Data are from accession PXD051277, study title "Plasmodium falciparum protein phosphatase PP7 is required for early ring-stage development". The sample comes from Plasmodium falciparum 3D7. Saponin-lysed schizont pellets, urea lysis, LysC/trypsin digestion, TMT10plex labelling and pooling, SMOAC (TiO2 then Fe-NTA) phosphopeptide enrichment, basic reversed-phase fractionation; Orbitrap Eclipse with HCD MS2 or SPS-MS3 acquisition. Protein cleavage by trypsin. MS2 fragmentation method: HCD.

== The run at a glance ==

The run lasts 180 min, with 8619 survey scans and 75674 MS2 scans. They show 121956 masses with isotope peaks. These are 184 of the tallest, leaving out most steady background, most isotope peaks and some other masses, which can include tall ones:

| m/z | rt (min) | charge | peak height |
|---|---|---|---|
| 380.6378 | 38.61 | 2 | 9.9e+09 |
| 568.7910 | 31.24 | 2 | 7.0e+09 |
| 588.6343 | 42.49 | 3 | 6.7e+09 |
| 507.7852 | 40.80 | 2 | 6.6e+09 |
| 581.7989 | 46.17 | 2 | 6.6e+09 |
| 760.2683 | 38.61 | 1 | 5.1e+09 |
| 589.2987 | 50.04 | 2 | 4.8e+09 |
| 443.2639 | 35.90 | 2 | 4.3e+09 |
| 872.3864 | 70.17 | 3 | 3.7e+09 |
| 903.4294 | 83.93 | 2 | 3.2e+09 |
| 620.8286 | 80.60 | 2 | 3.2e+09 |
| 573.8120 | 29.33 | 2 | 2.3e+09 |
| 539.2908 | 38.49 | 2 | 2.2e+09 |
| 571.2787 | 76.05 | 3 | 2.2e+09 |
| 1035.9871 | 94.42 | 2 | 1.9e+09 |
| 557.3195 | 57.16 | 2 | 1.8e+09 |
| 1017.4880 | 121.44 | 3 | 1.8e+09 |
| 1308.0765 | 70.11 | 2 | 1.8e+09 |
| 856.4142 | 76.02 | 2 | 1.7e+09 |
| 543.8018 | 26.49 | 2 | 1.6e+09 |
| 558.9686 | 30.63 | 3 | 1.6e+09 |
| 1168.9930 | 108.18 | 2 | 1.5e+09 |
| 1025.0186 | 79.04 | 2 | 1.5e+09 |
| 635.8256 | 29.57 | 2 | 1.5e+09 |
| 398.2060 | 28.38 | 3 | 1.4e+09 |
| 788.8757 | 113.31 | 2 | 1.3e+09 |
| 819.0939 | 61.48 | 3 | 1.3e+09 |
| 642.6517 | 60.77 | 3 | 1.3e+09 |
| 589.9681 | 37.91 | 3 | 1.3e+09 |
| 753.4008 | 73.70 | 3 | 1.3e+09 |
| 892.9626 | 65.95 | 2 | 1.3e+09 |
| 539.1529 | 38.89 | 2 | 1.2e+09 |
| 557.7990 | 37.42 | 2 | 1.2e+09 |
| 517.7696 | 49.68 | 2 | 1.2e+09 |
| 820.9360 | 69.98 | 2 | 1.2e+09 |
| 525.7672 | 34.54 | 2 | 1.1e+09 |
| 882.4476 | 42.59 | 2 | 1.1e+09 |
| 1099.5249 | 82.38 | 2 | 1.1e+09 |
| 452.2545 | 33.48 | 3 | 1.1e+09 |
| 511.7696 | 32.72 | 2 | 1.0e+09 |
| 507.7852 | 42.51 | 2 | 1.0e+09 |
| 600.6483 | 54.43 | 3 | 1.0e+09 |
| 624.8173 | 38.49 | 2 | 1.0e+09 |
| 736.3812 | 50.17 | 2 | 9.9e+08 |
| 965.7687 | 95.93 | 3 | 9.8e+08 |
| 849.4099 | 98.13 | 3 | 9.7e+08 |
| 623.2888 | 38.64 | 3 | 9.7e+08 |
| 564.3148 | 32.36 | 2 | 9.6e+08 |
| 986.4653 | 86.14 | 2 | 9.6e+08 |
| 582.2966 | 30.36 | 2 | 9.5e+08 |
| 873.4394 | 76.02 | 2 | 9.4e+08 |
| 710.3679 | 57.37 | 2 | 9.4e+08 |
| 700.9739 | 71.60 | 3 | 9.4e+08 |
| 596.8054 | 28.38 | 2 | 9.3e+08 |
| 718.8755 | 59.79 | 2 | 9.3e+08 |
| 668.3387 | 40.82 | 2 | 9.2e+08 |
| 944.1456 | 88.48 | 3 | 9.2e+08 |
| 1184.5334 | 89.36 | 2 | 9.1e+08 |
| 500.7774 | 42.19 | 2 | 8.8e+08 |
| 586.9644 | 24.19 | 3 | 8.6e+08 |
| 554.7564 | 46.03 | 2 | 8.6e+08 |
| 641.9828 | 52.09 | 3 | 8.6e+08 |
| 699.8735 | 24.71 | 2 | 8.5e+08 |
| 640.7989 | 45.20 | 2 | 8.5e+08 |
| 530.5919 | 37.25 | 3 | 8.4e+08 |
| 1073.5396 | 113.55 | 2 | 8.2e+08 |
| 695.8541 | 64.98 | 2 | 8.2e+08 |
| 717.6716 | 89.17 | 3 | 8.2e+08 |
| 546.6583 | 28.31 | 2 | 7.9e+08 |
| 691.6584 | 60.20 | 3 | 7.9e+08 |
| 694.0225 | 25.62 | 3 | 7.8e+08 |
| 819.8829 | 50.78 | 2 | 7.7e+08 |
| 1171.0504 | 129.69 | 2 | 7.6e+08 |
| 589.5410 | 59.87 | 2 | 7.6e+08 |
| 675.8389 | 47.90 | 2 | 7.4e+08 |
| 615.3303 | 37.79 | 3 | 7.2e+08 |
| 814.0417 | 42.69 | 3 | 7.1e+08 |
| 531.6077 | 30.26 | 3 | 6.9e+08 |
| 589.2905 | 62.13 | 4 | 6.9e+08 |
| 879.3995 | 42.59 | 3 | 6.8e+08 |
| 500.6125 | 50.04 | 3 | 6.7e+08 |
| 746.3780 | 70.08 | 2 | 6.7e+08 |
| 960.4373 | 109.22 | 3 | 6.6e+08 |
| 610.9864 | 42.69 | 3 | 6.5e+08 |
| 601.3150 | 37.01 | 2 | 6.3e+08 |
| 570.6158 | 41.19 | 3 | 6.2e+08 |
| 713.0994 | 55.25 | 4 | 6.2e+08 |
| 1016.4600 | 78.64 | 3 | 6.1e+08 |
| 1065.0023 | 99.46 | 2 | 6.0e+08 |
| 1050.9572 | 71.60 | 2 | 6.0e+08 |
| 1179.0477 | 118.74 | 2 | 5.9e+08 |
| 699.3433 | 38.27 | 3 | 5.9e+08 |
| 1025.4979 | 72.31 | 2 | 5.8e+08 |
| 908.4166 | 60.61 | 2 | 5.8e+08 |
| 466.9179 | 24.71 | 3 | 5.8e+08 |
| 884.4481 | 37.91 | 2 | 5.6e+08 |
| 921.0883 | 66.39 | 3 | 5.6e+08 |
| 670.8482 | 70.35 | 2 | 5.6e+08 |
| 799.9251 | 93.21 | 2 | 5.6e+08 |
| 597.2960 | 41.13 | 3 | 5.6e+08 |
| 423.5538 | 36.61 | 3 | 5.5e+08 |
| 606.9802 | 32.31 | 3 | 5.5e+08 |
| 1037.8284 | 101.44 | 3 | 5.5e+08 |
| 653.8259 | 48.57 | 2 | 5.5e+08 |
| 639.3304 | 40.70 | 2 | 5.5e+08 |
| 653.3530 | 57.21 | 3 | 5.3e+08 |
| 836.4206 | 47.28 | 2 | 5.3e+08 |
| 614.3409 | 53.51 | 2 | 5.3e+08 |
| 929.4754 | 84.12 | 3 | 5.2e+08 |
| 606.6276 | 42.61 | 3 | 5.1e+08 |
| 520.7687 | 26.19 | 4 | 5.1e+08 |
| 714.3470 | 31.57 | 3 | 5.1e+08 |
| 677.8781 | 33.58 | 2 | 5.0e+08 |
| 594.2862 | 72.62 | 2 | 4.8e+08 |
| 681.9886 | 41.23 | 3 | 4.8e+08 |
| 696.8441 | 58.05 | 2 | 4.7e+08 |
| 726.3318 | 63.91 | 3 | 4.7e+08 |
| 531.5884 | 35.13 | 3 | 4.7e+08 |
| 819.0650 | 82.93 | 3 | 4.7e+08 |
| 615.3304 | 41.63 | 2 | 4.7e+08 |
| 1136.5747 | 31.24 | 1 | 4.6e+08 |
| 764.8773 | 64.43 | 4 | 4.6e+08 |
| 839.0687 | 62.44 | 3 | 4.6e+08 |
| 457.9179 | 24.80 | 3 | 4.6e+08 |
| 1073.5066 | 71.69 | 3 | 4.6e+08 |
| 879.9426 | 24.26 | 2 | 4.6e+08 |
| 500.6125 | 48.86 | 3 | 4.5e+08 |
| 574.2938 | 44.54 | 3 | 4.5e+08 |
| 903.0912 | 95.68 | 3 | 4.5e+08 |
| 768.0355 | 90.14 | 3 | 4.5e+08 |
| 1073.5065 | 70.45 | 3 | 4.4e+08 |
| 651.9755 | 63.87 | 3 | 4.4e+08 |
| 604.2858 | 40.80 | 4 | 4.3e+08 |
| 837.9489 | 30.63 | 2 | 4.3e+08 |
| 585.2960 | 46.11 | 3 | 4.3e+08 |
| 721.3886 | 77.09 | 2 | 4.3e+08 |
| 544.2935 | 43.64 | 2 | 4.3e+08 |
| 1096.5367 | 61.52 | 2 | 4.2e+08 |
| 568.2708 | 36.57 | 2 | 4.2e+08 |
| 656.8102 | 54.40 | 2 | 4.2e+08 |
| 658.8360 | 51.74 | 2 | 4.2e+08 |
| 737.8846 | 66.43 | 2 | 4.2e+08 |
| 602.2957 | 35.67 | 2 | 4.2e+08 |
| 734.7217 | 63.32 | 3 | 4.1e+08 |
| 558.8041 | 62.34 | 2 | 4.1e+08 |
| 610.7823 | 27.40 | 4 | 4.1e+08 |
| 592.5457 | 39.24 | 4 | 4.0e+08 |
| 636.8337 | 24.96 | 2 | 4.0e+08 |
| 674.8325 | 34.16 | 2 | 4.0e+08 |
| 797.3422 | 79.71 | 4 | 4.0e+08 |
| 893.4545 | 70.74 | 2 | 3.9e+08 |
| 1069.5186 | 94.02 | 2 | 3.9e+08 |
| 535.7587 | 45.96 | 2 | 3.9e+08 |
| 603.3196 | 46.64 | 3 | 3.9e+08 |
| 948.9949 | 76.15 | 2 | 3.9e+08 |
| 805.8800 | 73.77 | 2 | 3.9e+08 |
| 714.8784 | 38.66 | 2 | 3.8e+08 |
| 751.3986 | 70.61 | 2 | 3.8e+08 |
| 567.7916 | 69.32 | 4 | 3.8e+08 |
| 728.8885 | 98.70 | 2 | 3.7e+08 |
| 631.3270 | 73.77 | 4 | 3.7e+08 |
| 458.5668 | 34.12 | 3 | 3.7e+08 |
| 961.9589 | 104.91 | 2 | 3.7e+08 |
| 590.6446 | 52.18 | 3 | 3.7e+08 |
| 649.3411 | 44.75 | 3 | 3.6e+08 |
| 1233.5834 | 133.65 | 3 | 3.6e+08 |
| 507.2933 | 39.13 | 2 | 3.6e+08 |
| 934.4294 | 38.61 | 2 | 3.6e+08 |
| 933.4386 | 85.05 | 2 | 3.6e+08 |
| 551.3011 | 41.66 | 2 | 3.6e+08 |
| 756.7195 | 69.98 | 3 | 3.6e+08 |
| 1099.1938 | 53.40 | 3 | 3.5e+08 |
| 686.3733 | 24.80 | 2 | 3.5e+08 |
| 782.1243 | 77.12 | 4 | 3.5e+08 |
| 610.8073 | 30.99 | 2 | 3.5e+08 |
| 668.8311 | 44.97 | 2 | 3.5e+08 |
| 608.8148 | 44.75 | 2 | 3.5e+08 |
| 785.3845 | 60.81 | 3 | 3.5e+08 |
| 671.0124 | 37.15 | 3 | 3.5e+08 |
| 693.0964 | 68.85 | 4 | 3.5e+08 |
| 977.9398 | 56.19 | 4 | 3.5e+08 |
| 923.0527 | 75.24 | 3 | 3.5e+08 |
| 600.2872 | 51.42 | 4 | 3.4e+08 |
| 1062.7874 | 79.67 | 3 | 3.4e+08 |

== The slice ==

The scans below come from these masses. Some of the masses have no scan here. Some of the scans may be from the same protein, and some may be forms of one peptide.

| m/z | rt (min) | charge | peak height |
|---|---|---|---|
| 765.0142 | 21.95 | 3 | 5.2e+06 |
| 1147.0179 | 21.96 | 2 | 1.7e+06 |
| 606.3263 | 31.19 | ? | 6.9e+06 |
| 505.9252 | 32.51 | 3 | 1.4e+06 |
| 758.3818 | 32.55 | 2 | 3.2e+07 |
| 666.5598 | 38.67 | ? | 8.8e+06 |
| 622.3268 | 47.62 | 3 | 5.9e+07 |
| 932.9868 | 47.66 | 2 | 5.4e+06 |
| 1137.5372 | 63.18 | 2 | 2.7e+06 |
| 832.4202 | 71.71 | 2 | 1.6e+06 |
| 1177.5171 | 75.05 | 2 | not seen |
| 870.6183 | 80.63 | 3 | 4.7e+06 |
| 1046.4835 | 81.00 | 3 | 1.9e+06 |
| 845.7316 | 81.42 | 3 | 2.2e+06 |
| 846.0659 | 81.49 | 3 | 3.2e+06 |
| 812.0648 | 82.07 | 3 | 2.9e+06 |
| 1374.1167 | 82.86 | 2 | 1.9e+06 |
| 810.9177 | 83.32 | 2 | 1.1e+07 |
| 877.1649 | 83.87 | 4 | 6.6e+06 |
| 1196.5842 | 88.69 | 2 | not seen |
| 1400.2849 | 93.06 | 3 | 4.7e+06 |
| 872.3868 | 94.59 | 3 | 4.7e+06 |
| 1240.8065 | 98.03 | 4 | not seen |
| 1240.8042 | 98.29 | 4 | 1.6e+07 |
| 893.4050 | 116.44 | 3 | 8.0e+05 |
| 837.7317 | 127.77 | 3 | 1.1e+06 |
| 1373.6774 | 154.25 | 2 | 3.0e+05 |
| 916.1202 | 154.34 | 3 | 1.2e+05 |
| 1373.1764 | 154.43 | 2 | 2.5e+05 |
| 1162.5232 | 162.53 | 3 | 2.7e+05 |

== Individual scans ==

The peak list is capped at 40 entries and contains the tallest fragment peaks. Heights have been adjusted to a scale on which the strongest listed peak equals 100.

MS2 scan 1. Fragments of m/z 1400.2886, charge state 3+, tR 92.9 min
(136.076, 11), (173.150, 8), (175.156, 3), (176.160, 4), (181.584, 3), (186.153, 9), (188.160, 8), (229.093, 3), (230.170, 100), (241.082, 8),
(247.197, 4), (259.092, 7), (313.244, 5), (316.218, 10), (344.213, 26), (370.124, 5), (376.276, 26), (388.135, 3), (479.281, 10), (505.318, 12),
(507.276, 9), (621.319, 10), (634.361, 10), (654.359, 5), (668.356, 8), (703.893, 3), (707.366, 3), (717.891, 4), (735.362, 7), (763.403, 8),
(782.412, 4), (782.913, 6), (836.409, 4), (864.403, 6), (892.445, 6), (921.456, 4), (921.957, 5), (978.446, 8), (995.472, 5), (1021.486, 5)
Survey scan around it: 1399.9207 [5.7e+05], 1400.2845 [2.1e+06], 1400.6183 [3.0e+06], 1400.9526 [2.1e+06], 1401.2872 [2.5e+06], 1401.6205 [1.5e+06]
Marked peaks:
- 376.276: y1 +K(+229.16)
- 505.318: y2 +E
- 634.361: y3 +E
- 763.403: y4 +E
- 892.445: y5 +E
- 1021.486: y6 +E
- 344.213: b1 +(+229.16)-N
- 507.276: b2 +Y
- 621.319: b3 +N
- 735.362: b4 +N
- 864.403: b5 +E
- 978.446: b6 +N
- 668.356: b7++ +K(+229.16)
- 717.891: b8++ +V
- 782.412: b9++ +E
- 921.456: b11++ +YD
- 316.218: a1
- 479.281: a2
- 707.366: a4
- 836.409: a5
- 229.093: NN internal
- 241.082: EE-H2O internal
- 259.092: EE internal
- 370.124: EEE-H2O internal
- 388.135: EEE internal
- 136.076: imm. Y
- 230.170: whole tag
- 782.913: b9++ iso1
- 921.957: b11++ iso1
Sequence: (+229.16)-NYNNENK(+229.16)VEYDDSLNNYY(+79.97)EEEEEEEEK(+229.16)
Confidence: weak, 40%
Competing matches: (+229.16)-NYNNENK(+229.16)VEYDDSLNNY(+79.97)YEEEEEEEEK(+229.16) - very weak, 30%; (+229.16)-NYNNENK(+229.16)VEYDDS(+79.97)LNNYYEEEEEEEEK(+229.16) - very weak, 20%
Source protein: Uncharacterized protein (PF3D7_0813100, Q8IAW6)

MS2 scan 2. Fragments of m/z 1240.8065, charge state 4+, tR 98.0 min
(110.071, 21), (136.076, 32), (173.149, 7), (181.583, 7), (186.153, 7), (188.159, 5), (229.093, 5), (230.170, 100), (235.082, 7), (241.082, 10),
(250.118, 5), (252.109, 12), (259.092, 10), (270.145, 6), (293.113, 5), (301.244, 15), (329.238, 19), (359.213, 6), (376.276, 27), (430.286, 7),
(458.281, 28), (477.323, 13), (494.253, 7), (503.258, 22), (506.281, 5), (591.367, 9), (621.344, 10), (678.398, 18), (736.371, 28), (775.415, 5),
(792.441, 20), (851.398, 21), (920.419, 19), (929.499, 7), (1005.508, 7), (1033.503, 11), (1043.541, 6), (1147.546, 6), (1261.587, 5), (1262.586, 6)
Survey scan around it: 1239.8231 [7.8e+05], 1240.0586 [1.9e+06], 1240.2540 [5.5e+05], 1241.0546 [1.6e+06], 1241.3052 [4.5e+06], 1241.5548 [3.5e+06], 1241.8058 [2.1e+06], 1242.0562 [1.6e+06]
Marked peaks:
- 376.276: y1 +K(+229.16)
- 477.323: y2 +T
- 591.367: y3 +N
- 678.398: y4 +S
- 792.441: y5 +N
- 929.499: y6 +H
- 1043.541: y7 +N
- 329.238: b1 +(+229.16)-V
- 458.281: b2 +E
- 621.344: b3 +Y
- 736.371: b4 +D
- 851.398: b5 +D
- 775.415: y5-NH3
- 920.419: b6-H3PO4
- 1033.503: b7-H3PO4
- 1147.546: b8-H3PO4
- 1261.587: b9-H3PO4
- 301.244: a1
- 430.286: a2
- 229.093: NN internal
- 241.082: EE-H2O internal
- 252.109: NH internal
- 259.092: EE internal
- 293.113: EY internal
- 110.071: imm. H
- 136.076: imm. Y
- 230.170: whole tag
- 1262.586: b9-H3PO4 iso1
Sequence: (+229.16)-VEYDDS(+79.97)LNNYYEEEEEEEEK(+229.16)DNEEEIINHNSNTK(+229.16)
Confidence: strong, 90%
Source protein: Uncharacterized protein (PF3D7_0813100, Q8IAW6)

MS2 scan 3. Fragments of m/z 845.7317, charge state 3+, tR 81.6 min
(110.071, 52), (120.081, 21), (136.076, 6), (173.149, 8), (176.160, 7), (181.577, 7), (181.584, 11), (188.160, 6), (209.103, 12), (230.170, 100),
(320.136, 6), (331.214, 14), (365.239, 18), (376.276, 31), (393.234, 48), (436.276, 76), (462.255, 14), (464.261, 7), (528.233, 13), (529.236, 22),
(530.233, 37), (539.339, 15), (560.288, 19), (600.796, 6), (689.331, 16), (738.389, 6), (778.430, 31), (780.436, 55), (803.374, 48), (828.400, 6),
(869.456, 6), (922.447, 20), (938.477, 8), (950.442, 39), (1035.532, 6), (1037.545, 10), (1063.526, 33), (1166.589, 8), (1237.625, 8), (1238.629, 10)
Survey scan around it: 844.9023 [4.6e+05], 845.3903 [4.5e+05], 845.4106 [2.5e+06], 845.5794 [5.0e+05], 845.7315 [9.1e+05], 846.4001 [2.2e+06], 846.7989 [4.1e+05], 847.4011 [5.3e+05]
Marked peaks:
- 376.276: y1 +K(+229.16)
- 539.339: y2 +Y
- 869.456: y5 +SNE
- 560.288: b3 +(+229.16)-SQD
- 689.331: b4 +E
- 803.374: b5 +N
- 950.442: b6 +F
- 1063.526: b7 +L
- 600.796: b8++ +H
- 938.477: y6-H3PO4
- 1037.545: y7-H3PO4
- 1166.589: y8-H3PO4
- 1237.625: y9-H3PO4
- 828.400: b13-H3PO4++
- 922.447: a6
- 1035.532: a7
- 110.071: imm. H
- 120.081: imm. F
- 136.076: imm. Y
- 230.170: whole tag
- 1238.629: y9-H3PO4 iso1
Sequence: (+229.16)-SQDENFLHAEVS(+79.97)SNEYK(+229.16)
Confidence: strong, 90%
Competing matches: (+229.16)-SQDENFLHAEVSS(+79.97)NEYK(+229.16) - very weak, 5%
Source protein: Asparagine-rich antigen (PF3D7_0817300, Q8IB09)

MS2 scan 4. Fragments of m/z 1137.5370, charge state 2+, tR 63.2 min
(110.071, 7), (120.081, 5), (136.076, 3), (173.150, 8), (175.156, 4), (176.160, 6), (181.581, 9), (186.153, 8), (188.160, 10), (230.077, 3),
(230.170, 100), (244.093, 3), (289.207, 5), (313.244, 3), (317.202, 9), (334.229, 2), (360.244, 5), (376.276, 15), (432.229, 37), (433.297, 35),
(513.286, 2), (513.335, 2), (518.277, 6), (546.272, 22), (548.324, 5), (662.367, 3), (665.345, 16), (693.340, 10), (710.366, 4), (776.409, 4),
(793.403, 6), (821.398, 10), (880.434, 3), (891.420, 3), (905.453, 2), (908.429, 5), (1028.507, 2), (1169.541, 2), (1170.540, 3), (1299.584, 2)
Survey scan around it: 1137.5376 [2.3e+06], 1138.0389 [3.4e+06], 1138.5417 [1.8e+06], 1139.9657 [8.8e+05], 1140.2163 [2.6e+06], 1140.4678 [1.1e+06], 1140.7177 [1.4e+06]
Marked peaks:
- 376.276: y1 +K(+229.16)
- 433.297: y2 +G
- 548.324: y3 +D
- 662.367: y4 +N
- 776.409: y5 +N
- 905.453: y6 +E
- 317.202: b1 +(+229.16)-S
- 432.229: b2 +D
- 546.272: b3 +N
- 693.340: b4 +F
- 821.398: b5 +Q
- 908.429: b6 +S
- 1169.541: b8 +FN
- 289.207: a1
- 518.277: a3
- 665.345: a4
- 793.403: a5
- 880.434: a6
- 230.077: DN internal
- 244.093: NE internal
- 120.081: imm. F
- 230.170: whole tag
- 1170.540: b8 iso1
Sequence: (+229.16)-SDNFQSFNEAENNDGK(+229.16)
Confidence: very strong, 99%
Source protein: Uncharacterized protein (PF3D7_0813100, Q8IAW6)

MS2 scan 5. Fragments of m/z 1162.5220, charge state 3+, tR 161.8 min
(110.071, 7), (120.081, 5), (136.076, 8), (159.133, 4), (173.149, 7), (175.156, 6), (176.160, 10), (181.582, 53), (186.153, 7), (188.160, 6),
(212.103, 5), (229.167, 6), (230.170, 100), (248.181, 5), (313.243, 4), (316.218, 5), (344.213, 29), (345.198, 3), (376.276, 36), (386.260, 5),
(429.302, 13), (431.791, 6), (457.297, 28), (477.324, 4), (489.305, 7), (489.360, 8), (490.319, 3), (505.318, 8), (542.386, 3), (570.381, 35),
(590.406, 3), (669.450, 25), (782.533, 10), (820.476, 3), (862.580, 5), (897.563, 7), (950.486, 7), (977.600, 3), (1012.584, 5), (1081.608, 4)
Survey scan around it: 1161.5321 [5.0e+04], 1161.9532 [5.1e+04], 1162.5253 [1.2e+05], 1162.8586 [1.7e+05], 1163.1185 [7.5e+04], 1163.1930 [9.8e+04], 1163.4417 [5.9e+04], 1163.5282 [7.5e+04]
Marked peaks:
- 376.276: y1 +K(+229.16)
- 505.318: y2 +E
- 862.580: y3 +K(+229.16)
- 431.791: y3++
- 977.600: y4 +D
- 489.305: y4++
- 344.213: b1 +(+229.16)-N
- 457.297: b2 +I
- 570.381: b3 +I
- 669.450: b4 +V
- 782.533: b5 +I
- 897.563: b6 +D
- 1012.584: b7 +D
- 1081.608: b8-H3PO4
- 316.218: a1
- 429.302: a2
- 542.386: a3
- 212.103: PN internal
- 120.081: imm. F
- 230.170: whole tag
Sequence: (+229.16)-NIIVIDDS(+79.97)LPNNS(+79.97)NS(+79.97)T(+79.97)FDDK(+229.16)EK(+229.16)
Confidence: strong, 95%
Source protein: Asparagine-rich antigen (PF3D7_0817300, Q8IB09)

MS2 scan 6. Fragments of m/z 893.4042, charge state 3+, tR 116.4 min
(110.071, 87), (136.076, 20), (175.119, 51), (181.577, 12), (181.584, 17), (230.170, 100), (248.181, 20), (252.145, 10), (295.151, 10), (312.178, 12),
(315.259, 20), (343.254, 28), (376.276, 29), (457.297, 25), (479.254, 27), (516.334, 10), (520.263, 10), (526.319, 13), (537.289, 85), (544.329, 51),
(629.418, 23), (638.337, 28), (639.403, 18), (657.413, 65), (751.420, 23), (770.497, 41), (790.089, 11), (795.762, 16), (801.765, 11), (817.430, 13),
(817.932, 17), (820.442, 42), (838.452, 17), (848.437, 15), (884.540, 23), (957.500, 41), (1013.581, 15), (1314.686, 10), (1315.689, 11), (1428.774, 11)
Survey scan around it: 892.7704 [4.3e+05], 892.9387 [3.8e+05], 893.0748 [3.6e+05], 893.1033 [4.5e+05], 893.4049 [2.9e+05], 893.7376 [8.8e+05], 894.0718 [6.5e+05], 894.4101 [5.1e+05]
Marked peaks:
- 175.119: y1 +R
- 312.178: y2 +H
- 537.289: y4 +PQ
- 638.337: y5 +T
- 751.420: y6 +L
- 343.254: b1 +(+229.16)-I
- 457.297: b2 +N
- 544.329: b3 +S
- 657.413: b4 +L
- 770.497: b5 +I
- 884.540: b6 +N
- 1013.581: b7 +E
- 295.151: y2-NH3
- 520.263: y4-NH3
- 820.442: y7-H3PO4
- 957.500: y8-H3PO4
- 479.254: y8-H3PO4++
- 526.319: b3-H2O
- 639.403: b4-H2O
- 315.259: a1
- 516.334: a3
- 629.418: a4
- 110.071: imm. H
- 136.076: imm. Y
- 230.170: whole tag
Sequence: (+229.16)-INSLINES(+79.97)Y(+79.97)SIHS(+79.97)LTPQHR
Confidence: weak, 40%
Competing matches: (+229.16)-INSLINESY(+79.97)S(+79.97)IHS(+79.97)LTPQHR - very weak, 30%; (+229.16)-INSLINES(+79.97)YS(+79.97)IHS(+79.97)LTPQHR - very weak, 30%
Source protein: Uncharacterized protein (PF3D7_0813100, Q8IAW6)

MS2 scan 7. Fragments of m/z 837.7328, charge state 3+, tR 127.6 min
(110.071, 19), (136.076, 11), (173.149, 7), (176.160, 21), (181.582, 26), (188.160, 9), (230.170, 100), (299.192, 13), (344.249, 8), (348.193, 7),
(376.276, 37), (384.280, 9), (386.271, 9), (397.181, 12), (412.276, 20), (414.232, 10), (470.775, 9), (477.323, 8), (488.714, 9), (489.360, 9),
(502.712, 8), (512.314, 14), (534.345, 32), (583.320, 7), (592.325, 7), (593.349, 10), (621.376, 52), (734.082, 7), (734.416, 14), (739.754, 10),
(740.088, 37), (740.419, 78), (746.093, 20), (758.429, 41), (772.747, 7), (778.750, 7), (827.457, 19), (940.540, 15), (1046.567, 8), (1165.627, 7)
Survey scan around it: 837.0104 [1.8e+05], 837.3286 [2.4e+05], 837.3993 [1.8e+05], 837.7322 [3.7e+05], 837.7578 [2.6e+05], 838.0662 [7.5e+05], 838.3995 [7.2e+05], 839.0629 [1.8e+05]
Marked peaks:
- 376.276: y1 +K(+229.16)
- 477.323: y2 +T
- 534.345: y3 +G
- 621.376: y4 +S
- 758.429: y5 +H
- 386.271: b1 +(+229.16)-R
- 502.712: b6++
- 740.419: y5-H2O
- 827.457: y6-H3PO4
- 414.232: y6-H3PO4++
- 940.540: y7-H3PO4
- 470.775: y7-H3PO4++
- 512.314: b3-H3PO4
- 397.181: b5-H3PO4++
- 110.071: imm. H
- 230.170: whole tag
Sequence: (+229.16)-RGS(+79.97)S(+79.97)NLIENLLS(+79.97)HSGTK(+229.16)
Confidence: strong, 95%
Source protein: Uncharacterized protein (PF3D7_0813100, Q8IAW6)

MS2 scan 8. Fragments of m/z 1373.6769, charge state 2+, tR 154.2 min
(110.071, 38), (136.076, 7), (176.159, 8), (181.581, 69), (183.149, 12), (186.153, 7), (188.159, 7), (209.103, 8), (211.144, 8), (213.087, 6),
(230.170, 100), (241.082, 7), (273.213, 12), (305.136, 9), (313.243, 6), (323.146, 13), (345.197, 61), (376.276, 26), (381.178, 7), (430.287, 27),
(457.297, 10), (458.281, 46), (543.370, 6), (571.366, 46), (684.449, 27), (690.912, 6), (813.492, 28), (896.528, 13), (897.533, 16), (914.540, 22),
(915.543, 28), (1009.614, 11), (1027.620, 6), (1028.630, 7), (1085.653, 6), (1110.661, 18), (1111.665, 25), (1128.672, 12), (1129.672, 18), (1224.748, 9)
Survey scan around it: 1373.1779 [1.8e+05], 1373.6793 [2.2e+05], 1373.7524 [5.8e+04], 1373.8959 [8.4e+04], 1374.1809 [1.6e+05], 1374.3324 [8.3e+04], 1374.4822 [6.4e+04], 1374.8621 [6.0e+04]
Marked peaks:
- 345.197: b1 +(+229.16)-D
- 458.281: b2 +I
- 571.366: b3 +I
- 684.449: b4 +I
- 813.492: b5 +E
- 914.540: b6 +T
- 1027.620: b7 +I
- 1128.672: b8 +T
- 896.528: b6-H2O
- 1009.614: b7-H2O
- 1110.661: b8-H2O
- 430.287: a2
- 543.370: a3
- 183.149: PI-CO internal
- 209.103: HA internal
- 211.144: PI internal
- 323.146: HAN internal
- 110.071: imm. H
- 230.170: whole tag
- 897.533: b6-H2O iso1
- 915.543: b6 iso1
- 1028.630: b7 iso1
- 1111.665: b8-H2O iso1
- 1129.672: b8 iso1
Sequence: (+229.16)-DIIIETITIHANPIAEEES(+79.97)VDN with an M+1 precursor
Confidence: strong, 85%
Competing matches: another sequence or form - very weak, 15%
Source protein: Peptidyl-prolyl cis-trans isomerase (PF3D7_1116300, Q8IIK3)

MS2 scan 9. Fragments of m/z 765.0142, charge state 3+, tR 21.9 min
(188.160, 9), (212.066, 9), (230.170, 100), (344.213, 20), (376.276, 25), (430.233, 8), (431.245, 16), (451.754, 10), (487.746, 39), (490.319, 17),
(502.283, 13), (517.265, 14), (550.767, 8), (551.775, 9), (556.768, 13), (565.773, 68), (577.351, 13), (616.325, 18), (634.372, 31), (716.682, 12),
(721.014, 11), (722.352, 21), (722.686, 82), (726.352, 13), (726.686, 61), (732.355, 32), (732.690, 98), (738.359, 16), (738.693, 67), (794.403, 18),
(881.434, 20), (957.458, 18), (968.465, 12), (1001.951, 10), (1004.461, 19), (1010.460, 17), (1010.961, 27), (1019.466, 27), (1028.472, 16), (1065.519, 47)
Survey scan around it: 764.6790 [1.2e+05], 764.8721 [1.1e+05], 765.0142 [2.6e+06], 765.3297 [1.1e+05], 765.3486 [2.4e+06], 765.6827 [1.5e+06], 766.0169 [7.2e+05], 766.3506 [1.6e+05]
Marked peaks:
- 376.276: y1 +K(+229.16)
- 490.319: y2 +N
- 577.351: y3 +S
- 634.372: y4 +G
- 794.403: y5 +C(+57.02)
- 881.434: y6 +S
- 968.465: y7 +S
- 1065.519: y8 +P
- 344.213: b1 +(+229.16)-N
- 431.245: b2 +S
- 502.283: b3 +A
- 616.325: b4 +N
- 430.233: b6++ +SR
- 487.746: b7++ +D
- 957.458: b7-NH3
- 565.773: b9-H3PO4++
- 732.355: parent-H3PO4+++
- 230.170: whole tag
Sequence: (+229.16)-NSANSRDSS(+79.97)PSSC(+57.02)GSNK(+229.16)
Confidence: strong, 90%
Competing matches: (+229.16)-NSANSRDS(+79.97)SPSSC(+57.02)GSNK(+229.16) - very weak, 10%
Source protein: Uncharacterized protein (PF3D7_0813100, Q8IAW6)

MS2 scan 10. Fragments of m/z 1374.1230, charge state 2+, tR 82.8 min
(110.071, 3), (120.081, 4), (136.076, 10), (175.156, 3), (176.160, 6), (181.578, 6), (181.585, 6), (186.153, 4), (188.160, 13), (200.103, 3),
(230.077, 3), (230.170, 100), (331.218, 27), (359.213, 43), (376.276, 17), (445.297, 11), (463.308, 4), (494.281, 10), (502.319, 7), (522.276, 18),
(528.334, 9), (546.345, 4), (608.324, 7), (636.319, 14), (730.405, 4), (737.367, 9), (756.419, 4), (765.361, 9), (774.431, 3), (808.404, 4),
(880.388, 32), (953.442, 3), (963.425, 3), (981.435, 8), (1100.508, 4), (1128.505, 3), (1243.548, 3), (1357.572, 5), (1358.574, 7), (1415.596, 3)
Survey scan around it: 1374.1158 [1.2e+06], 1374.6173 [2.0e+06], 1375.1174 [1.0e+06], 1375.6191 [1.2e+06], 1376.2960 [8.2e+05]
Marked peaks:
- 376.276: y1 +K(+229.16)
- 463.308: y2 +S
- 359.213: b1 +(+229.16)-E
- 522.276: b2 +Y
- 636.319: b3 +N
- 765.361: b4 +E
- 880.388: b5 +D
- 981.435: b6 +T
- 1128.505: b7 +F
- 1357.572: b9 +ND
- 445.297: y2-H2O
- 546.345: y3-H3PO4
- 774.431: y5-H3PO4
- 963.425: b6-H2O
- 331.218: a1
- 494.281: a2
- 608.324: a3
- 737.367: a4
- 953.442: a6
- 1100.508: a7
- 200.103: AQ internal
- 230.077: ND internal
- 120.081: imm. F
- 136.076: imm. Y
- 230.170: whole tag
- 1358.574: b9 iso1
Sequence: (+229.16)-EYNEDTFNDGYAQVNNT(+79.97)SK(+229.16)
Confidence: weak, 50%
Competing matches: (+229.16)-EYNEDTFNDGYAQVNNTS(+79.97)K(+229.16) - weak, 40%
Source protein: Uncharacterized protein (PF3D7_0813100, Q8IAW6)

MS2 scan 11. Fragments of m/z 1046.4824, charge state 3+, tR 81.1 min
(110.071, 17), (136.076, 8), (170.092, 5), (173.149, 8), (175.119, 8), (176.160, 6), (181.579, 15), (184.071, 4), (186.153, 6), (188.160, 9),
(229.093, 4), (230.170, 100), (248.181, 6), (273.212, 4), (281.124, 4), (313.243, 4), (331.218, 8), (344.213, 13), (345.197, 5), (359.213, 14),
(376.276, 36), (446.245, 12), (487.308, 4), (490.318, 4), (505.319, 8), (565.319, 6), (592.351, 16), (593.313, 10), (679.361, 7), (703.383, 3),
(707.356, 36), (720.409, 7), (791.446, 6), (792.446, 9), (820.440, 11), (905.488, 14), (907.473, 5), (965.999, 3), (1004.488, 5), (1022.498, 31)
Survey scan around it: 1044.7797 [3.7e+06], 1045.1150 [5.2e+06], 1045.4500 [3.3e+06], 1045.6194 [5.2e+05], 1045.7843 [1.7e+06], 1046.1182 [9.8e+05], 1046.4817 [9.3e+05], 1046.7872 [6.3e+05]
Marked peaks:
- 376.276: y1 +K(+229.16)
- 505.319: y2 +E
- 592.351: y3 +S
- 720.409: y4 +Q
- 791.446: y5 +A
- 905.488: y6 +N
- 359.213: b1 +(+229.16)-E
- 446.245: b2 +S
- 593.313: b3 +F
- 707.356: b4 +N
- 820.440: b5 +I
- 907.473: b6 +S
- 1022.498: b7 +D
- 487.308: y2-H2O
- 703.383: y4-NH3
- 1004.488: b7-H2O
- 331.218: a1
- 565.319: a3
- 679.361: a4
- 792.446: a5
- 230.170: whole tag
Sequence: (+229.16)-ESFNISDPS(+79.97)TSQNDTSNVNAQSEK(+229.16)
Confidence: very weak, 25%
Competing matches: (+229.16)-ESFNISDPSTSQNDTS(+79.97)NVNAQSEK(+229.16) - very weak, 25%; (+229.16)-ESFNISDPSTS(+79.97)QNDTSNVNAQSEK(+229.16) - very weak, 20%; (+229.16)-ESFNISDPSTSQNDT(+79.97)SNVNAQSEK(+229.16) - very weak, 15%; another sequence or form - very weak, 15%
Source protein: Uncharacterized protein (PF3D7_0813100, Q8IAW6)

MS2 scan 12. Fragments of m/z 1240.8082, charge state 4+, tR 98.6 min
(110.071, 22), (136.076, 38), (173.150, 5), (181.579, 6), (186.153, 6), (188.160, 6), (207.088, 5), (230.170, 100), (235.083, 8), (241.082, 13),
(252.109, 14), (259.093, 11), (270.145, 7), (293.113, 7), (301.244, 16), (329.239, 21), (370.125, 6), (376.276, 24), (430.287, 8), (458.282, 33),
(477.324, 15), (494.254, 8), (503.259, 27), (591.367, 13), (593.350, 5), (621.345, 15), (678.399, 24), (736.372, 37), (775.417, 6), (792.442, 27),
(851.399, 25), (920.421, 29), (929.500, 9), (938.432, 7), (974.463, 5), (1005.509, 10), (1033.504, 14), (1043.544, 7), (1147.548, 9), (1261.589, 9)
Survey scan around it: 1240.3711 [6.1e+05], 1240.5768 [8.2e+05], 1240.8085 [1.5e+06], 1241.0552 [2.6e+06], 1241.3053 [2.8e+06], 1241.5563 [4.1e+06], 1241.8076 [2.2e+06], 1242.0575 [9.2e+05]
Same precursor as scan 2. Recurring here: that scan's b5, y1, y2, y3, y4, y5, y6 and y7.
Marked peaks:
- 376.276: y1 +K(+229.16)
- 477.324: y2 +T
- 591.367: y3 +N
- 678.399: y4 +S
- 792.442: y5 +N
- 929.500: y6 +H
- 1043.544: y7 +N
- 329.239: b1 +(+229.16)-V
- 458.282: b2 +E
- 621.345: b3 +Y
- 736.372: b4 +D
- 851.399: b5 +D
- 775.417: y5-NH3
- 920.421: b6-H3PO4
- 1033.504: b7-H3PO4
- 1147.548: b8-H3PO4
- 1261.589: b9-H3PO4
- 301.244: a1
- 430.287: a2
- 593.350: a3
- 241.082: EE-H2O internal
- 252.109: NH internal
- 259.093: EE internal
- 293.113: EY internal
- 110.071: imm. H
- 136.076: imm. Y
- 230.170: whole tag
Sequence: (+229.16)-VEYDDS(+79.97)LNNYYEEEEEEEEK(+229.16)DNEEEIINHNSNTK(+229.16)
Confidence: strong, 90%
Source protein: Uncharacterized protein (PF3D7_0813100, Q8IAW6)

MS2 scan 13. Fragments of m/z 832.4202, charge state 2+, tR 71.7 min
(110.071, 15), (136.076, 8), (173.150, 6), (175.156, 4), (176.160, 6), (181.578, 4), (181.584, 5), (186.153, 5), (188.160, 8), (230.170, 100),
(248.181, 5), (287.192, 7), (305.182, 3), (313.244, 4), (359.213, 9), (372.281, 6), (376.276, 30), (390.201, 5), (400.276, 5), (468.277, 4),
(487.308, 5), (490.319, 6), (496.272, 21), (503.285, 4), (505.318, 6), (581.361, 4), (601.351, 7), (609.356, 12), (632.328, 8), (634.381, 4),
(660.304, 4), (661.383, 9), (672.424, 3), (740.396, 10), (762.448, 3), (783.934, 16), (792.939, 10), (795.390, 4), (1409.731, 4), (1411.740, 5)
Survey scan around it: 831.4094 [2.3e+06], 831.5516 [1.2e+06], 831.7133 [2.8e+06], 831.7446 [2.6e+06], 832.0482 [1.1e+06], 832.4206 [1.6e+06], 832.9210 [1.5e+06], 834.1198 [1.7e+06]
Marked peaks:
- 376.276: y1 +K(+229.16)
- 505.318: y2 +E
- 287.192: b1 +(+229.16)-G
- 400.276: b2 +I
- 487.308: b3 +S
- 601.351: b4 +N
- 372.281: a2
- 136.076: imm. Y
- 230.170: whole tag
Sequence: (+229.16)-GISNVES(+79.97)YEK(+229.16)
Confidence: moderate, 70%
Competing matches: (+229.16)-GISNVESY(+79.97)EK(+229.16) - very weak, 30%
Source protein: Asparagine-rich antigen (PF3D7_0817300, Q8IB09)

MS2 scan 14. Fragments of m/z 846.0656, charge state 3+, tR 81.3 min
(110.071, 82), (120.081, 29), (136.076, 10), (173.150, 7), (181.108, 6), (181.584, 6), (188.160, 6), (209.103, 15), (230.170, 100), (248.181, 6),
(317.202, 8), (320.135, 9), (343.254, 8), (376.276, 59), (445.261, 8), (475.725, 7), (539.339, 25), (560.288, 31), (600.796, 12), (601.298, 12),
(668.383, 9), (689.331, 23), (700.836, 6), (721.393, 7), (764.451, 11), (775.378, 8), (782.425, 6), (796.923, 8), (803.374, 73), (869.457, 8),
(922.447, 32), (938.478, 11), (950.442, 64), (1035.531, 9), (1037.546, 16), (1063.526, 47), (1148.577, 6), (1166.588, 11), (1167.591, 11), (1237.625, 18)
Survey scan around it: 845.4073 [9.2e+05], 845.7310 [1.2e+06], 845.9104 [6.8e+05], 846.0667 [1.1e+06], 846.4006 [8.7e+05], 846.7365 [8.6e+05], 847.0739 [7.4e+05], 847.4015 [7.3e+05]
Marked peaks:
- 376.276: y1 +K(+229.16)
- 539.339: y2 +Y
- 668.383: y3 +E
- 782.425: y4 +N
- 869.457: y5 +S
- 317.202: b1 +(+229.16)-S
- 445.261: b2 +Q
- 560.288: b3 +D
- 689.331: b4 +E
- 803.374: b5 +N
- 950.442: b6 +F
- 1063.526: b7 +L
- 600.796: b8++ +H
- 700.836: b10++ +AE
- 938.478: y6-H3PO4
- 1037.546: y7-H3PO4
- 1166.588: y8-H3PO4
- 1237.625: y9-H3PO4
- 775.378: a5
- 922.447: a6
- 1035.531: a7
- 181.108: HA-CO internal
- 209.103: HA internal
- 110.071: imm. H
- 120.081: imm. F
- 136.076: imm. Y
- 230.170: whole tag
- 601.298: b8++ iso1
- 1167.591: y8-H3PO4 iso1
Sequence: (+229.16)-SQDENFLHAEVS(+79.97)SNEYK(+229.16) with an M+1 precursor
Confidence: strong, 90%
Competing matches: (+229.16)-SQDENFLHAEVSS(+79.97)NEYK(+229.16) with an M+1 precursor - very weak, 5%
Source protein: Asparagine-rich antigen (PF3D7_0817300, Q8IB09)

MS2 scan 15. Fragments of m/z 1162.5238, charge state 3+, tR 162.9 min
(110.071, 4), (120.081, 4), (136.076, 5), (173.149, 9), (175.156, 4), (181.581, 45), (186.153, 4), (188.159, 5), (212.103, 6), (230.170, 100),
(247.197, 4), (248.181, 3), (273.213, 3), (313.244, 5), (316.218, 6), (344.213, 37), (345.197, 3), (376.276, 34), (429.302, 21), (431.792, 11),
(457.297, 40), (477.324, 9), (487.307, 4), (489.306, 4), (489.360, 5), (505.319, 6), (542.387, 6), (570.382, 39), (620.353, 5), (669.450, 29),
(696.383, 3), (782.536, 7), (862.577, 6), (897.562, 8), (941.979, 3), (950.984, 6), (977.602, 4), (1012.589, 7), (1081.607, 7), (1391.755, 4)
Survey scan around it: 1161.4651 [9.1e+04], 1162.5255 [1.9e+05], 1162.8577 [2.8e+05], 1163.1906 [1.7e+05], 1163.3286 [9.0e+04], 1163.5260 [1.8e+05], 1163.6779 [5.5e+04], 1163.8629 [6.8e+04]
Same precursor as scan 5. The peaks in common include scan 5's b6, b7, y1, y2, y3, y3++, y4 and y4++.
Marked peaks:
- 376.276: y1 +K(+229.16)
- 505.319: y2 +E
- 862.577: y3 +K(+229.16)
- 431.792: y3++
- 977.602: y4 +D
- 489.306: y4++
- 620.353: y6++ +FD
- 344.213: b1 +(+229.16)-N
- 457.297: b2 +I
- 570.382: b3 +I
- 669.450: b4 +V
- 782.536: b5 +I
- 897.562: b6 +D
- 1012.589: b7 +D
- 487.307: y2-H2O
- 1081.607: b8-H3PO4
- 316.218: a1
- 429.302: a2
- 542.387: a3
- 212.103: PN internal
- 120.081: imm. F
- 230.170: whole tag
Sequence: (+229.16)-NIIVIDDS(+79.97)LPNNS(+79.97)NS(+79.97)T(+79.97)FDDK(+229.16)EK(+229.16)
Confidence: strong, 95%
Source protein: Asparagine-rich antigen (PF3D7_0817300, Q8IB09)

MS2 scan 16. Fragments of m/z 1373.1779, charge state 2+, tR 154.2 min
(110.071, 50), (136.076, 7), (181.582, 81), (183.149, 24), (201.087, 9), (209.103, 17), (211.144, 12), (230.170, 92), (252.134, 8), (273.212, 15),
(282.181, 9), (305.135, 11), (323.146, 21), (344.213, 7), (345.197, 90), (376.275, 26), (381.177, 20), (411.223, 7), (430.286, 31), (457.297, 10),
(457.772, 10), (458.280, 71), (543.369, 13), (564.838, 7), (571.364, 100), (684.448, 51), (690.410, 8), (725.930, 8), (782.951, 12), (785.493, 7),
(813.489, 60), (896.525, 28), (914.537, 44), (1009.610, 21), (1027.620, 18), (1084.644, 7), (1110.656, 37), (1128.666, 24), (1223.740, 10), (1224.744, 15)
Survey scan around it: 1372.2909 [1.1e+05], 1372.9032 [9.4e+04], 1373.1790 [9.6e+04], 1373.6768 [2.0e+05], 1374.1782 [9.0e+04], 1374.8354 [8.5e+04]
Marked peaks:
- 345.197: b1 +(+229.16)-D
- 458.280: b2 +I
- 571.364: b3 +I
- 684.448: b4 +I
- 813.489: b5 +E
- 914.537: b6 +T
- 1027.620: b7 +I
- 1128.666: b8 +T
- 896.525: b6-H2O
- 1009.610: b7-H2O
- 1110.656: b8-H2O
- 1223.740: b9-H2O
- 430.286: a2
- 543.369: a3
- 785.493: a5
- 183.149: PI-CO internal
- 201.087: AE internal
- 209.103: HA internal
- 211.144: PI internal
- 282.181: PIA internal
- 323.146: HAN internal
- 411.223: PIAE internal
- 110.071: imm. H
- 230.170: whole tag
Sequence: (+229.16)-DIIIETITIHANPIAEEES(+79.97)VDN
Confidence: strong, 90%
Source protein: Peptidyl-prolyl cis-trans isomerase (PF3D7_1116300, Q8IIK3)

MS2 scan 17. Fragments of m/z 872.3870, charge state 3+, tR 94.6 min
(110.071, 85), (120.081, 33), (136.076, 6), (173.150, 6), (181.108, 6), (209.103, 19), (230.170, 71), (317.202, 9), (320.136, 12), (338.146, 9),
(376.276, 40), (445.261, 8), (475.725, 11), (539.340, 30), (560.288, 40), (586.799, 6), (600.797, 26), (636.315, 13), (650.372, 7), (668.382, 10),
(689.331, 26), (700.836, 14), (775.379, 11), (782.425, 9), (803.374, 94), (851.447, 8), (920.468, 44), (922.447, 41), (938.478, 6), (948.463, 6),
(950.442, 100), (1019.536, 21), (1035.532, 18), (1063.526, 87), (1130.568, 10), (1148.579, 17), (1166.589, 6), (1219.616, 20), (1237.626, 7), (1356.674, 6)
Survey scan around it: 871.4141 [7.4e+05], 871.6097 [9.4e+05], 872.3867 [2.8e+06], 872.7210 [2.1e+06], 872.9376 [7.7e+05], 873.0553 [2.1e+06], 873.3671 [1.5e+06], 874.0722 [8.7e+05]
Relative to scan 3, this peptide measures about 79.97 Da heavier. Recurring here: scan 3's b3, b4, b5, b6, b7, b8++, y1 and y2.
Marked peaks:
- 376.276: y1 +K(+229.16)
- 539.340: y2 +Y
- 668.382: y3 +E
- 782.425: y4 +N
- 317.202: b1 +(+229.16)-S
- 445.261: b2 +Q
- 560.288: b3 +D
- 689.331: b4 +E
- 803.374: b5 +N
- 950.442: b6 +F
- 1063.526: b7 +L
- 600.797: b8++ +H
- 636.315: b9++ +A
- 700.836: b10++ +E
- 650.372: y3-H2O
- 851.447: y5-H3PO4
- 775.379: a5
- 922.447: a6
- 1035.532: a7
- 181.108: HA-CO internal
- 209.103: HA internal
- 320.136: HAE-H2O internal
- 338.146: HAE internal
- 110.071: imm. H
- 120.081: imm. F
- 136.076: imm. Y
- 230.170: whole tag
Sequence: (+229.16)-SQDENFLHAEVS(+79.97)S(+79.97)NEYK(+229.16)
Confidence: very strong, 99%
Source protein: Asparagine-rich antigen (PF3D7_0817300, Q8IB09)

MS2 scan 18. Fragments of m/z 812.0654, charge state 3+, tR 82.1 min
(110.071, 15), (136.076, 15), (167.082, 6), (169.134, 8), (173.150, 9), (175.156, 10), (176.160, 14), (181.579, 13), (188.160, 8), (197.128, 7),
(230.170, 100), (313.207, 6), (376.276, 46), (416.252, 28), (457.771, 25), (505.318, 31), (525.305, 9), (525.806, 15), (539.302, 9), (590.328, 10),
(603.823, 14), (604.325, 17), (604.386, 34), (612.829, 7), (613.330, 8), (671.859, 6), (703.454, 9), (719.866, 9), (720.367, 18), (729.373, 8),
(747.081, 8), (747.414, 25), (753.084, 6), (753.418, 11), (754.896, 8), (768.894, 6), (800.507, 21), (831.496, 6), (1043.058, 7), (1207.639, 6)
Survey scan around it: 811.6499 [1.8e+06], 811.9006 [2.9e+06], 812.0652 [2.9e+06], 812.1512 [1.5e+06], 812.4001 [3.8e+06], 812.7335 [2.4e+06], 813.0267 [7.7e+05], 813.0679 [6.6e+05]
Marked peaks:
- 376.276: y1 +K(+229.16)
- 505.318: y2 +E
- 604.386: y3 +V
- 703.454: y4 +V
- 800.507: y5 +P
- 831.496: b3 +(+229.16)-K(+229.16)ED
- 416.252: b3++
- 457.771: b4-H3PO4++
- 539.302: b5-H3PO4++
- 603.823: b6-H3PO4++
- 136.076: imm. Y
- 230.170: whole tag
- 604.325: b6-H3PO4++ iso1
Sequence: (+229.16)-K(+229.16)EDT(+79.97)YEYS(+79.97)PVVEK(+229.16)
Confidence: strong, 85%
Competing matches: (+229.16)-K(+229.16)EDT(+79.97)YEY(+79.97)SPVVEK(+229.16) - very weak, 15%
Source protein: Uncharacterized protein (PF3D7_0813100, Q8IAW6)

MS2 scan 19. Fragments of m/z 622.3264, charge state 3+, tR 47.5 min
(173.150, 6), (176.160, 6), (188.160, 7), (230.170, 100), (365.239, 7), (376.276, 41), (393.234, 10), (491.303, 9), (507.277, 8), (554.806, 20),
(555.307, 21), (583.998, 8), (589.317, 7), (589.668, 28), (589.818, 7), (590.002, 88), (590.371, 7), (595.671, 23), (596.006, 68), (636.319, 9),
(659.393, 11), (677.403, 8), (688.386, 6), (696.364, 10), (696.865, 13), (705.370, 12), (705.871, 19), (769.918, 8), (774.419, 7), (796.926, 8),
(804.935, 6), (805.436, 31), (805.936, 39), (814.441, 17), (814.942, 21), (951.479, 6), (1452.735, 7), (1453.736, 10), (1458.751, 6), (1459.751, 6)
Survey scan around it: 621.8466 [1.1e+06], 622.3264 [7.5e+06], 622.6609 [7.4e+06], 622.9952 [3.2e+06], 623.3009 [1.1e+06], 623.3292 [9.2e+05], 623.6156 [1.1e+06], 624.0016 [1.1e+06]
Marked peaks:
- 376.276: y1 +K(+229.16)
- 491.303: y2 +D
- 590.371: y3 +V
- 393.234: b1 +(+229.16)-Y
- 507.277: b2 +N
- 636.319: b3 +E
- 554.806: b5++ +K(+229.16)D
- 659.393: y4-H3PO4
- 774.419: y5-H3PO4
- 589.317: b6-H3PO4++
- 696.364: b8-H3PO4++
- 365.239: a1
- 589.668: parent-H3PO4+++
- 230.170: whole tag
- 555.307: b5++ iso1
- 589.818: b6-H3PO4++ iso1
- 696.865: b8-H3PO4++ iso1
Sequence: (+229.16)-YNEK(+229.16)DS(+79.97)VDK(+229.16)
Confidence: very strong, 99%
Source protein: Uncharacterized protein (PF3D7_0813100, Q8IAW6)

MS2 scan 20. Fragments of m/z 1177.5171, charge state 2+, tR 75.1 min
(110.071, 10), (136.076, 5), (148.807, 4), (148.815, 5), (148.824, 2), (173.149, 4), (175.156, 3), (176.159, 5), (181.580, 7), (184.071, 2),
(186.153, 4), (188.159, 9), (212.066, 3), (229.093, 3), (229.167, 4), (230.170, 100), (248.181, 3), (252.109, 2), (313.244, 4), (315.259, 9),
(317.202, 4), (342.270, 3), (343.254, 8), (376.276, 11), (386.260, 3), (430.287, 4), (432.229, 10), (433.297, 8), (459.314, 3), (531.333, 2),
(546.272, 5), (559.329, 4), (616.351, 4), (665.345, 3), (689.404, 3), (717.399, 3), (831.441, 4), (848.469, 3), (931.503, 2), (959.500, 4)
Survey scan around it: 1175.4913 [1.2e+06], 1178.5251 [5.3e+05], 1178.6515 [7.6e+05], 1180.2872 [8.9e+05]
Compared with scan 4, the neutral mass is about 79.96 Da heavier. Shared peaks include scan 4's b1, b2, b3, y1 and y2.
Marked peaks:
- 376.276: y1 +K(+229.16)
- 433.297: y2 +G
- 317.202: b1 +(+229.16)-S
- 432.229: b2 +D
- 546.272: b3 +N
- 230.170: whole tag
Sequence: (+229.16)-SDNFQS(+79.97)FNEAENNDGK(+229.16)
Confidence: weak, 50%
Competing matches: another sequence or form - weak, 50%
Source protein: Uncharacterized protein (PF3D7_0813100, Q8IAW6), if the peptide is right

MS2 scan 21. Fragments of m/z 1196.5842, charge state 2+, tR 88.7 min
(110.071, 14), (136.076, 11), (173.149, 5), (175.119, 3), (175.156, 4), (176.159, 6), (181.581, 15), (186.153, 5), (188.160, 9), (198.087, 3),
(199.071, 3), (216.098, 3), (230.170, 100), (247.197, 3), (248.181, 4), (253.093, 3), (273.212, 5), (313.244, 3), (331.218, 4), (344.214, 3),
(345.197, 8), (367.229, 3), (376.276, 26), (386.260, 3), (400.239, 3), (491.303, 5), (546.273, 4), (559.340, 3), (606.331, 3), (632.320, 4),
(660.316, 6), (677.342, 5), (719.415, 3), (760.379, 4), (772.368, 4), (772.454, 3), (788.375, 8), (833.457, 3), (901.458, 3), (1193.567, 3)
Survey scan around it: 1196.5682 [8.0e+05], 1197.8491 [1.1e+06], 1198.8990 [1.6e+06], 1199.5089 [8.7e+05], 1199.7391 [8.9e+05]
Marked peaks:
- 376.276: y1 +K(+229.16)
- 345.197: b1 +(+229.16)-D
- 546.273: b3 +SN
- 660.316: b4 +N
- 788.375: b5 +Q
- 901.458: b6 +L
- 1193.567: b8 +YE
- 559.340: y3-H3PO4
- 772.454: y5-H3PO4
- 632.320: a4
- 760.379: a5
- 136.076: imm. Y
- 230.170: whole tag
Sequence: (+229.16)-DSNNQLYELTNNVS(+79.97)NK(+229.16) with an M+1 precursor
Confidence: strong, 90%
Source protein: Uncharacterized protein (PF3D7_0813100, Q8IAW6)

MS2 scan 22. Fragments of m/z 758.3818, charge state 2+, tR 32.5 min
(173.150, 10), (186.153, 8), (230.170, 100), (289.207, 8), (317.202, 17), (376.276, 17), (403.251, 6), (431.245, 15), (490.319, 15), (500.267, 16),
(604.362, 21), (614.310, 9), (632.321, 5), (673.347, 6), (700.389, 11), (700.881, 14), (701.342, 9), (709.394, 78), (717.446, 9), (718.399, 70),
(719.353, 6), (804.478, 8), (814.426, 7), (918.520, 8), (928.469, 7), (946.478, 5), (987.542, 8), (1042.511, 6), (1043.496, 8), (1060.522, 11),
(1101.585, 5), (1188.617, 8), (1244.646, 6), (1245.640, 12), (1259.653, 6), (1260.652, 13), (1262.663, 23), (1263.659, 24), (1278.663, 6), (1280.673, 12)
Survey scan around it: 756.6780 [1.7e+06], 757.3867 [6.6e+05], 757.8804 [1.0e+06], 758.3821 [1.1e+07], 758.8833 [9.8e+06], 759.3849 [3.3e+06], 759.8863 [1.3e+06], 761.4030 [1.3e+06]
Marked peaks:
- 376.276: y1 +K(+229.16)
- 490.319: y2 +N
- 604.362: y3 +N
- 717.446: y4 +L
- 804.478: y5 +S
- 918.520: y6 +N
- 317.202: b1 +(+229.16)-S
- 431.245: b2 +N
- 987.542: y7-H3PO4
- 1101.585: y8-H3PO4
- 500.267: b3-H3PO4
- 614.310: b4-H3PO4
- 701.342: b5-H3PO4
- 814.426: b6-H3PO4
- 928.469: b7-H3PO4
- 1042.511: b8-H3PO4
- 289.207: a1
- 403.251: a2
- 709.394: parent-H3PO4++
- 230.170: whole tag
Sequence: (+229.16)-SNS(+79.97)NSLNNK(+229.16)
Confidence: strong, 95%
Source protein: Asparagine-rich antigen (PF3D7_0817300, Q8IB09)

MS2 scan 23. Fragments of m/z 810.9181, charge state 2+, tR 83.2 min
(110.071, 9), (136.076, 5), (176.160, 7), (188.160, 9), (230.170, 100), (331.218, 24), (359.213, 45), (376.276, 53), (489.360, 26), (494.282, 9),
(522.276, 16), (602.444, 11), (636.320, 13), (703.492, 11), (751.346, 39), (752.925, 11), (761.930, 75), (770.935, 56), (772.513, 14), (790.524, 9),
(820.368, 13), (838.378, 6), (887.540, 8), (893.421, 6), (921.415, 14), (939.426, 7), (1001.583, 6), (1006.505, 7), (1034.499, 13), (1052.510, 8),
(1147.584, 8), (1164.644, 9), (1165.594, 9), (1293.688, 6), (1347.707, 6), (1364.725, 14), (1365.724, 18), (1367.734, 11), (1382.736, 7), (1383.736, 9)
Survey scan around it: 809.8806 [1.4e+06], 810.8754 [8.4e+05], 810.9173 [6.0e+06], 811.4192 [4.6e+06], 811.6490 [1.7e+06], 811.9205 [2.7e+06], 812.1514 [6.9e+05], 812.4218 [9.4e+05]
Marked peaks:
- 376.276: y1 +K(+229.16)
- 489.360: y2 +L
- 602.444: y3 +L
- 703.492: y4 +T
- 359.213: b1 +(+229.16)-E
- 522.276: b2 +Y
- 636.320: b3 +N
- 751.346: b4 +D
- 772.513: y5-H3PO4
- 887.540: y6-H3PO4
- 1001.583: y7-H3PO4
- 1164.644: y8-H3PO4
- 820.368: b5-H3PO4
- 921.415: b6-H3PO4
- 1034.499: b7-H3PO4
- 1147.584: b8-H3PO4
- 331.218: a1
- 494.282: a2
- 761.930: parent-H3PO4++
- 136.076: imm. Y
- 230.170: whole tag
Sequence: (+229.16)-EYNDS(+79.97)TLLK(+229.16)
Confidence: weak, 55%
Competing matches: (+229.16)-EYNDST(+79.97)LLK(+229.16) - weak, 45%
Source protein: Uncharacterized protein (PF3D7_0813100, Q8IAW6)

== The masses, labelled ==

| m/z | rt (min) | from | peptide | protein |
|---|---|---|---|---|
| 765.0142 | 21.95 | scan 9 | (+229.16)-NSANSRDSS(+79.97)PSSC(+57.02)GSNK(+229.16) (site uncertain) | Uncharacterized protein (Q8IAW6) |
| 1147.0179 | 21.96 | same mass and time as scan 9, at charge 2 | (+229.16)-NSANSRDSS(+79.97)PSSC(+57.02)GSNK(+229.16) (site uncertain) | Uncharacterized protein (Q8IAW6) |
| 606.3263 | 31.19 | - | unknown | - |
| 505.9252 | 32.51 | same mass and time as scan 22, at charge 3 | (+229.16)-SNS(+79.97)NSLNNK(+229.16) | Asparagine-rich antigen (Q8IB09) |
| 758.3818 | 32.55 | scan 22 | (+229.16)-SNS(+79.97)NSLNNK(+229.16) | Asparagine-rich antigen (Q8IB09) |
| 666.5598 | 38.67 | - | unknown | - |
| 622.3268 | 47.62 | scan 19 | (+229.16)-YNEK(+229.16)DS(+79.97)VDK(+229.16) | Uncharacterized protein (Q8IAW6) |
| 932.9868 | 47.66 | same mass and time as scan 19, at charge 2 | (+229.16)-YNEK(+229.16)DS(+79.97)VDK(+229.16) | Uncharacterized protein (Q8IAW6) |
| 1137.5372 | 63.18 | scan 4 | (+229.16)-SDNFQSFNEAENNDGK(+229.16) | Uncharacterized protein (Q8IAW6) |
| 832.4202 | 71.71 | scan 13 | (+229.16)-GISNVES(+79.97)YEK(+229.16) (site uncertain) | Asparagine-rich antigen (Q8IB09) |
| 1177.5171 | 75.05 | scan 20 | (+229.16)-SDNFQS(+79.97)FNEAENNDGK(+229.16) (uncertain) | Uncharacterized protein (Q8IAW6), if the peptide is right |
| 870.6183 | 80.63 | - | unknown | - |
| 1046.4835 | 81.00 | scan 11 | (+229.16)-ESFNISDPS(+79.97)TSQNDTSNVNAQSEK(+229.16) (site uncertain) | Uncharacterized protein (Q8IAW6) |
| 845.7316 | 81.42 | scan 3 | (+229.16)-SQDENFLHAEVS(+79.97)SNEYK(+229.16) (site uncertain) | Asparagine-rich antigen (Q8IB09) |
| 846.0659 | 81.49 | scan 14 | (+229.16)-SQDENFLHAEVS(+79.97)SNEYK(+229.16) with an M+1 precursor (site uncertain) | Asparagine-rich antigen (Q8IB09) |
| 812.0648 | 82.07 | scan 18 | (+229.16)-K(+229.16)EDT(+79.97)YEYS(+79.97)PVVEK(+229.16) (site uncertain) | Uncharacterized protein (Q8IAW6) |
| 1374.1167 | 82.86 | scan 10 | (+229.16)-EYNEDTFNDGYAQVNNT(+79.97)SK(+229.16) (site uncertain) | Uncharacterized protein (Q8IAW6) |
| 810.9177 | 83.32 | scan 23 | (+229.16)-EYNDS(+79.97)TLLK(+229.16) (site uncertain) | Uncharacterized protein (Q8IAW6) |
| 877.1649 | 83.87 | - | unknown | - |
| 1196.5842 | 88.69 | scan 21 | (+229.16)-DSNNQLYELTNNVS(+79.97)NK(+229.16) with an M+1 precursor | Uncharacterized protein (Q8IAW6) |
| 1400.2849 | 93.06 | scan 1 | (+229.16)-NYNNENK(+229.16)VEYDDSLNNYY(+79.97)EEEEEEEEK(+229.16) (site uncertain) | Uncharacterized protein (Q8IAW6) |
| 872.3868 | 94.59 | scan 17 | (+229.16)-SQDENFLHAEVS(+79.97)S(+79.97)NEYK(+229.16) | Asparagine-rich antigen (Q8IB09) |
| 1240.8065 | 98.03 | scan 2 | (+229.16)-VEYDDS(+79.97)LNNYYEEEEEEEEK(+229.16)DNEEEIINHNSNTK(+229.16) | Uncharacterized protein (Q8IAW6) |
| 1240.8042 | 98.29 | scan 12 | (+229.16)-VEYDDS(+79.97)LNNYYEEEEEEEEK(+229.16)DNEEEIINHNSNTK(+229.16) | Uncharacterized protein (Q8IAW6) |
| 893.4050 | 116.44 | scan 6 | (+229.16)-INSLINES(+79.97)Y(+79.97)SIHS(+79.97)LTPQHR (site uncertain) | Uncharacterized protein (Q8IAW6) |
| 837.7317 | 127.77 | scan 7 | (+229.16)-RGS(+79.97)S(+79.97)NLIENLLS(+79.97)HSGTK(+229.16) | Uncharacterized protein (Q8IAW6) |
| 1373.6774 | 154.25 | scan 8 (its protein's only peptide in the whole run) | (+229.16)-DIIIETITIHANPIAEEES(+79.97)VDN with an M+1 precursor | Peptidyl-prolyl cis-trans isomerase (Q8IIK3) (rests on one peptide) |
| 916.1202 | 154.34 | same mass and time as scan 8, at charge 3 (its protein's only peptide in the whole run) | (+229.16)-DIIIETITIHANPIAEEES(+79.97)VDN with an M+1 precursor | Peptidyl-prolyl cis-trans isomerase (Q8IIK3) (rests on one peptide) |
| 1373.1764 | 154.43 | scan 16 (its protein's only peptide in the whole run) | (+229.16)-DIIIETITIHANPIAEEES(+79.97)VDN | Peptidyl-prolyl cis-trans isomerase (Q8IIK3) (rests on one peptide) |
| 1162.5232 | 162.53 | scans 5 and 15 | (+229.16)-NIIVIDDS(+79.97)LPNNS(+79.97)NS(+79.97)T(+79.97)FDDK(+229.16)EK(+229.16) | Asparagine-rich antigen (Q8IB09) |

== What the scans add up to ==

- Scans 1, 2, 4, 6, 7, 9, 10, 11, 12, 18, 19, 21 and 23: 12 peptides of Uncharacterized protein (PF3D7_0813100, Q8IAW6). These scans cover residues 28-55, 81-96, 110-133, 151-191, 362-374, 393-401, 412-428, 433-451 and 475-507 of its 662 residues. Scan 20 may belong here too.
- Scans 3, 5, 13, 14, 15, 17 and 22: 4 peptides of Asparagine-rich antigen (PF3D7_0817300, Q8IB09). These scans cover residues 116-132, 152-173, 336-345 and 1412-1420 of its 2235 residues.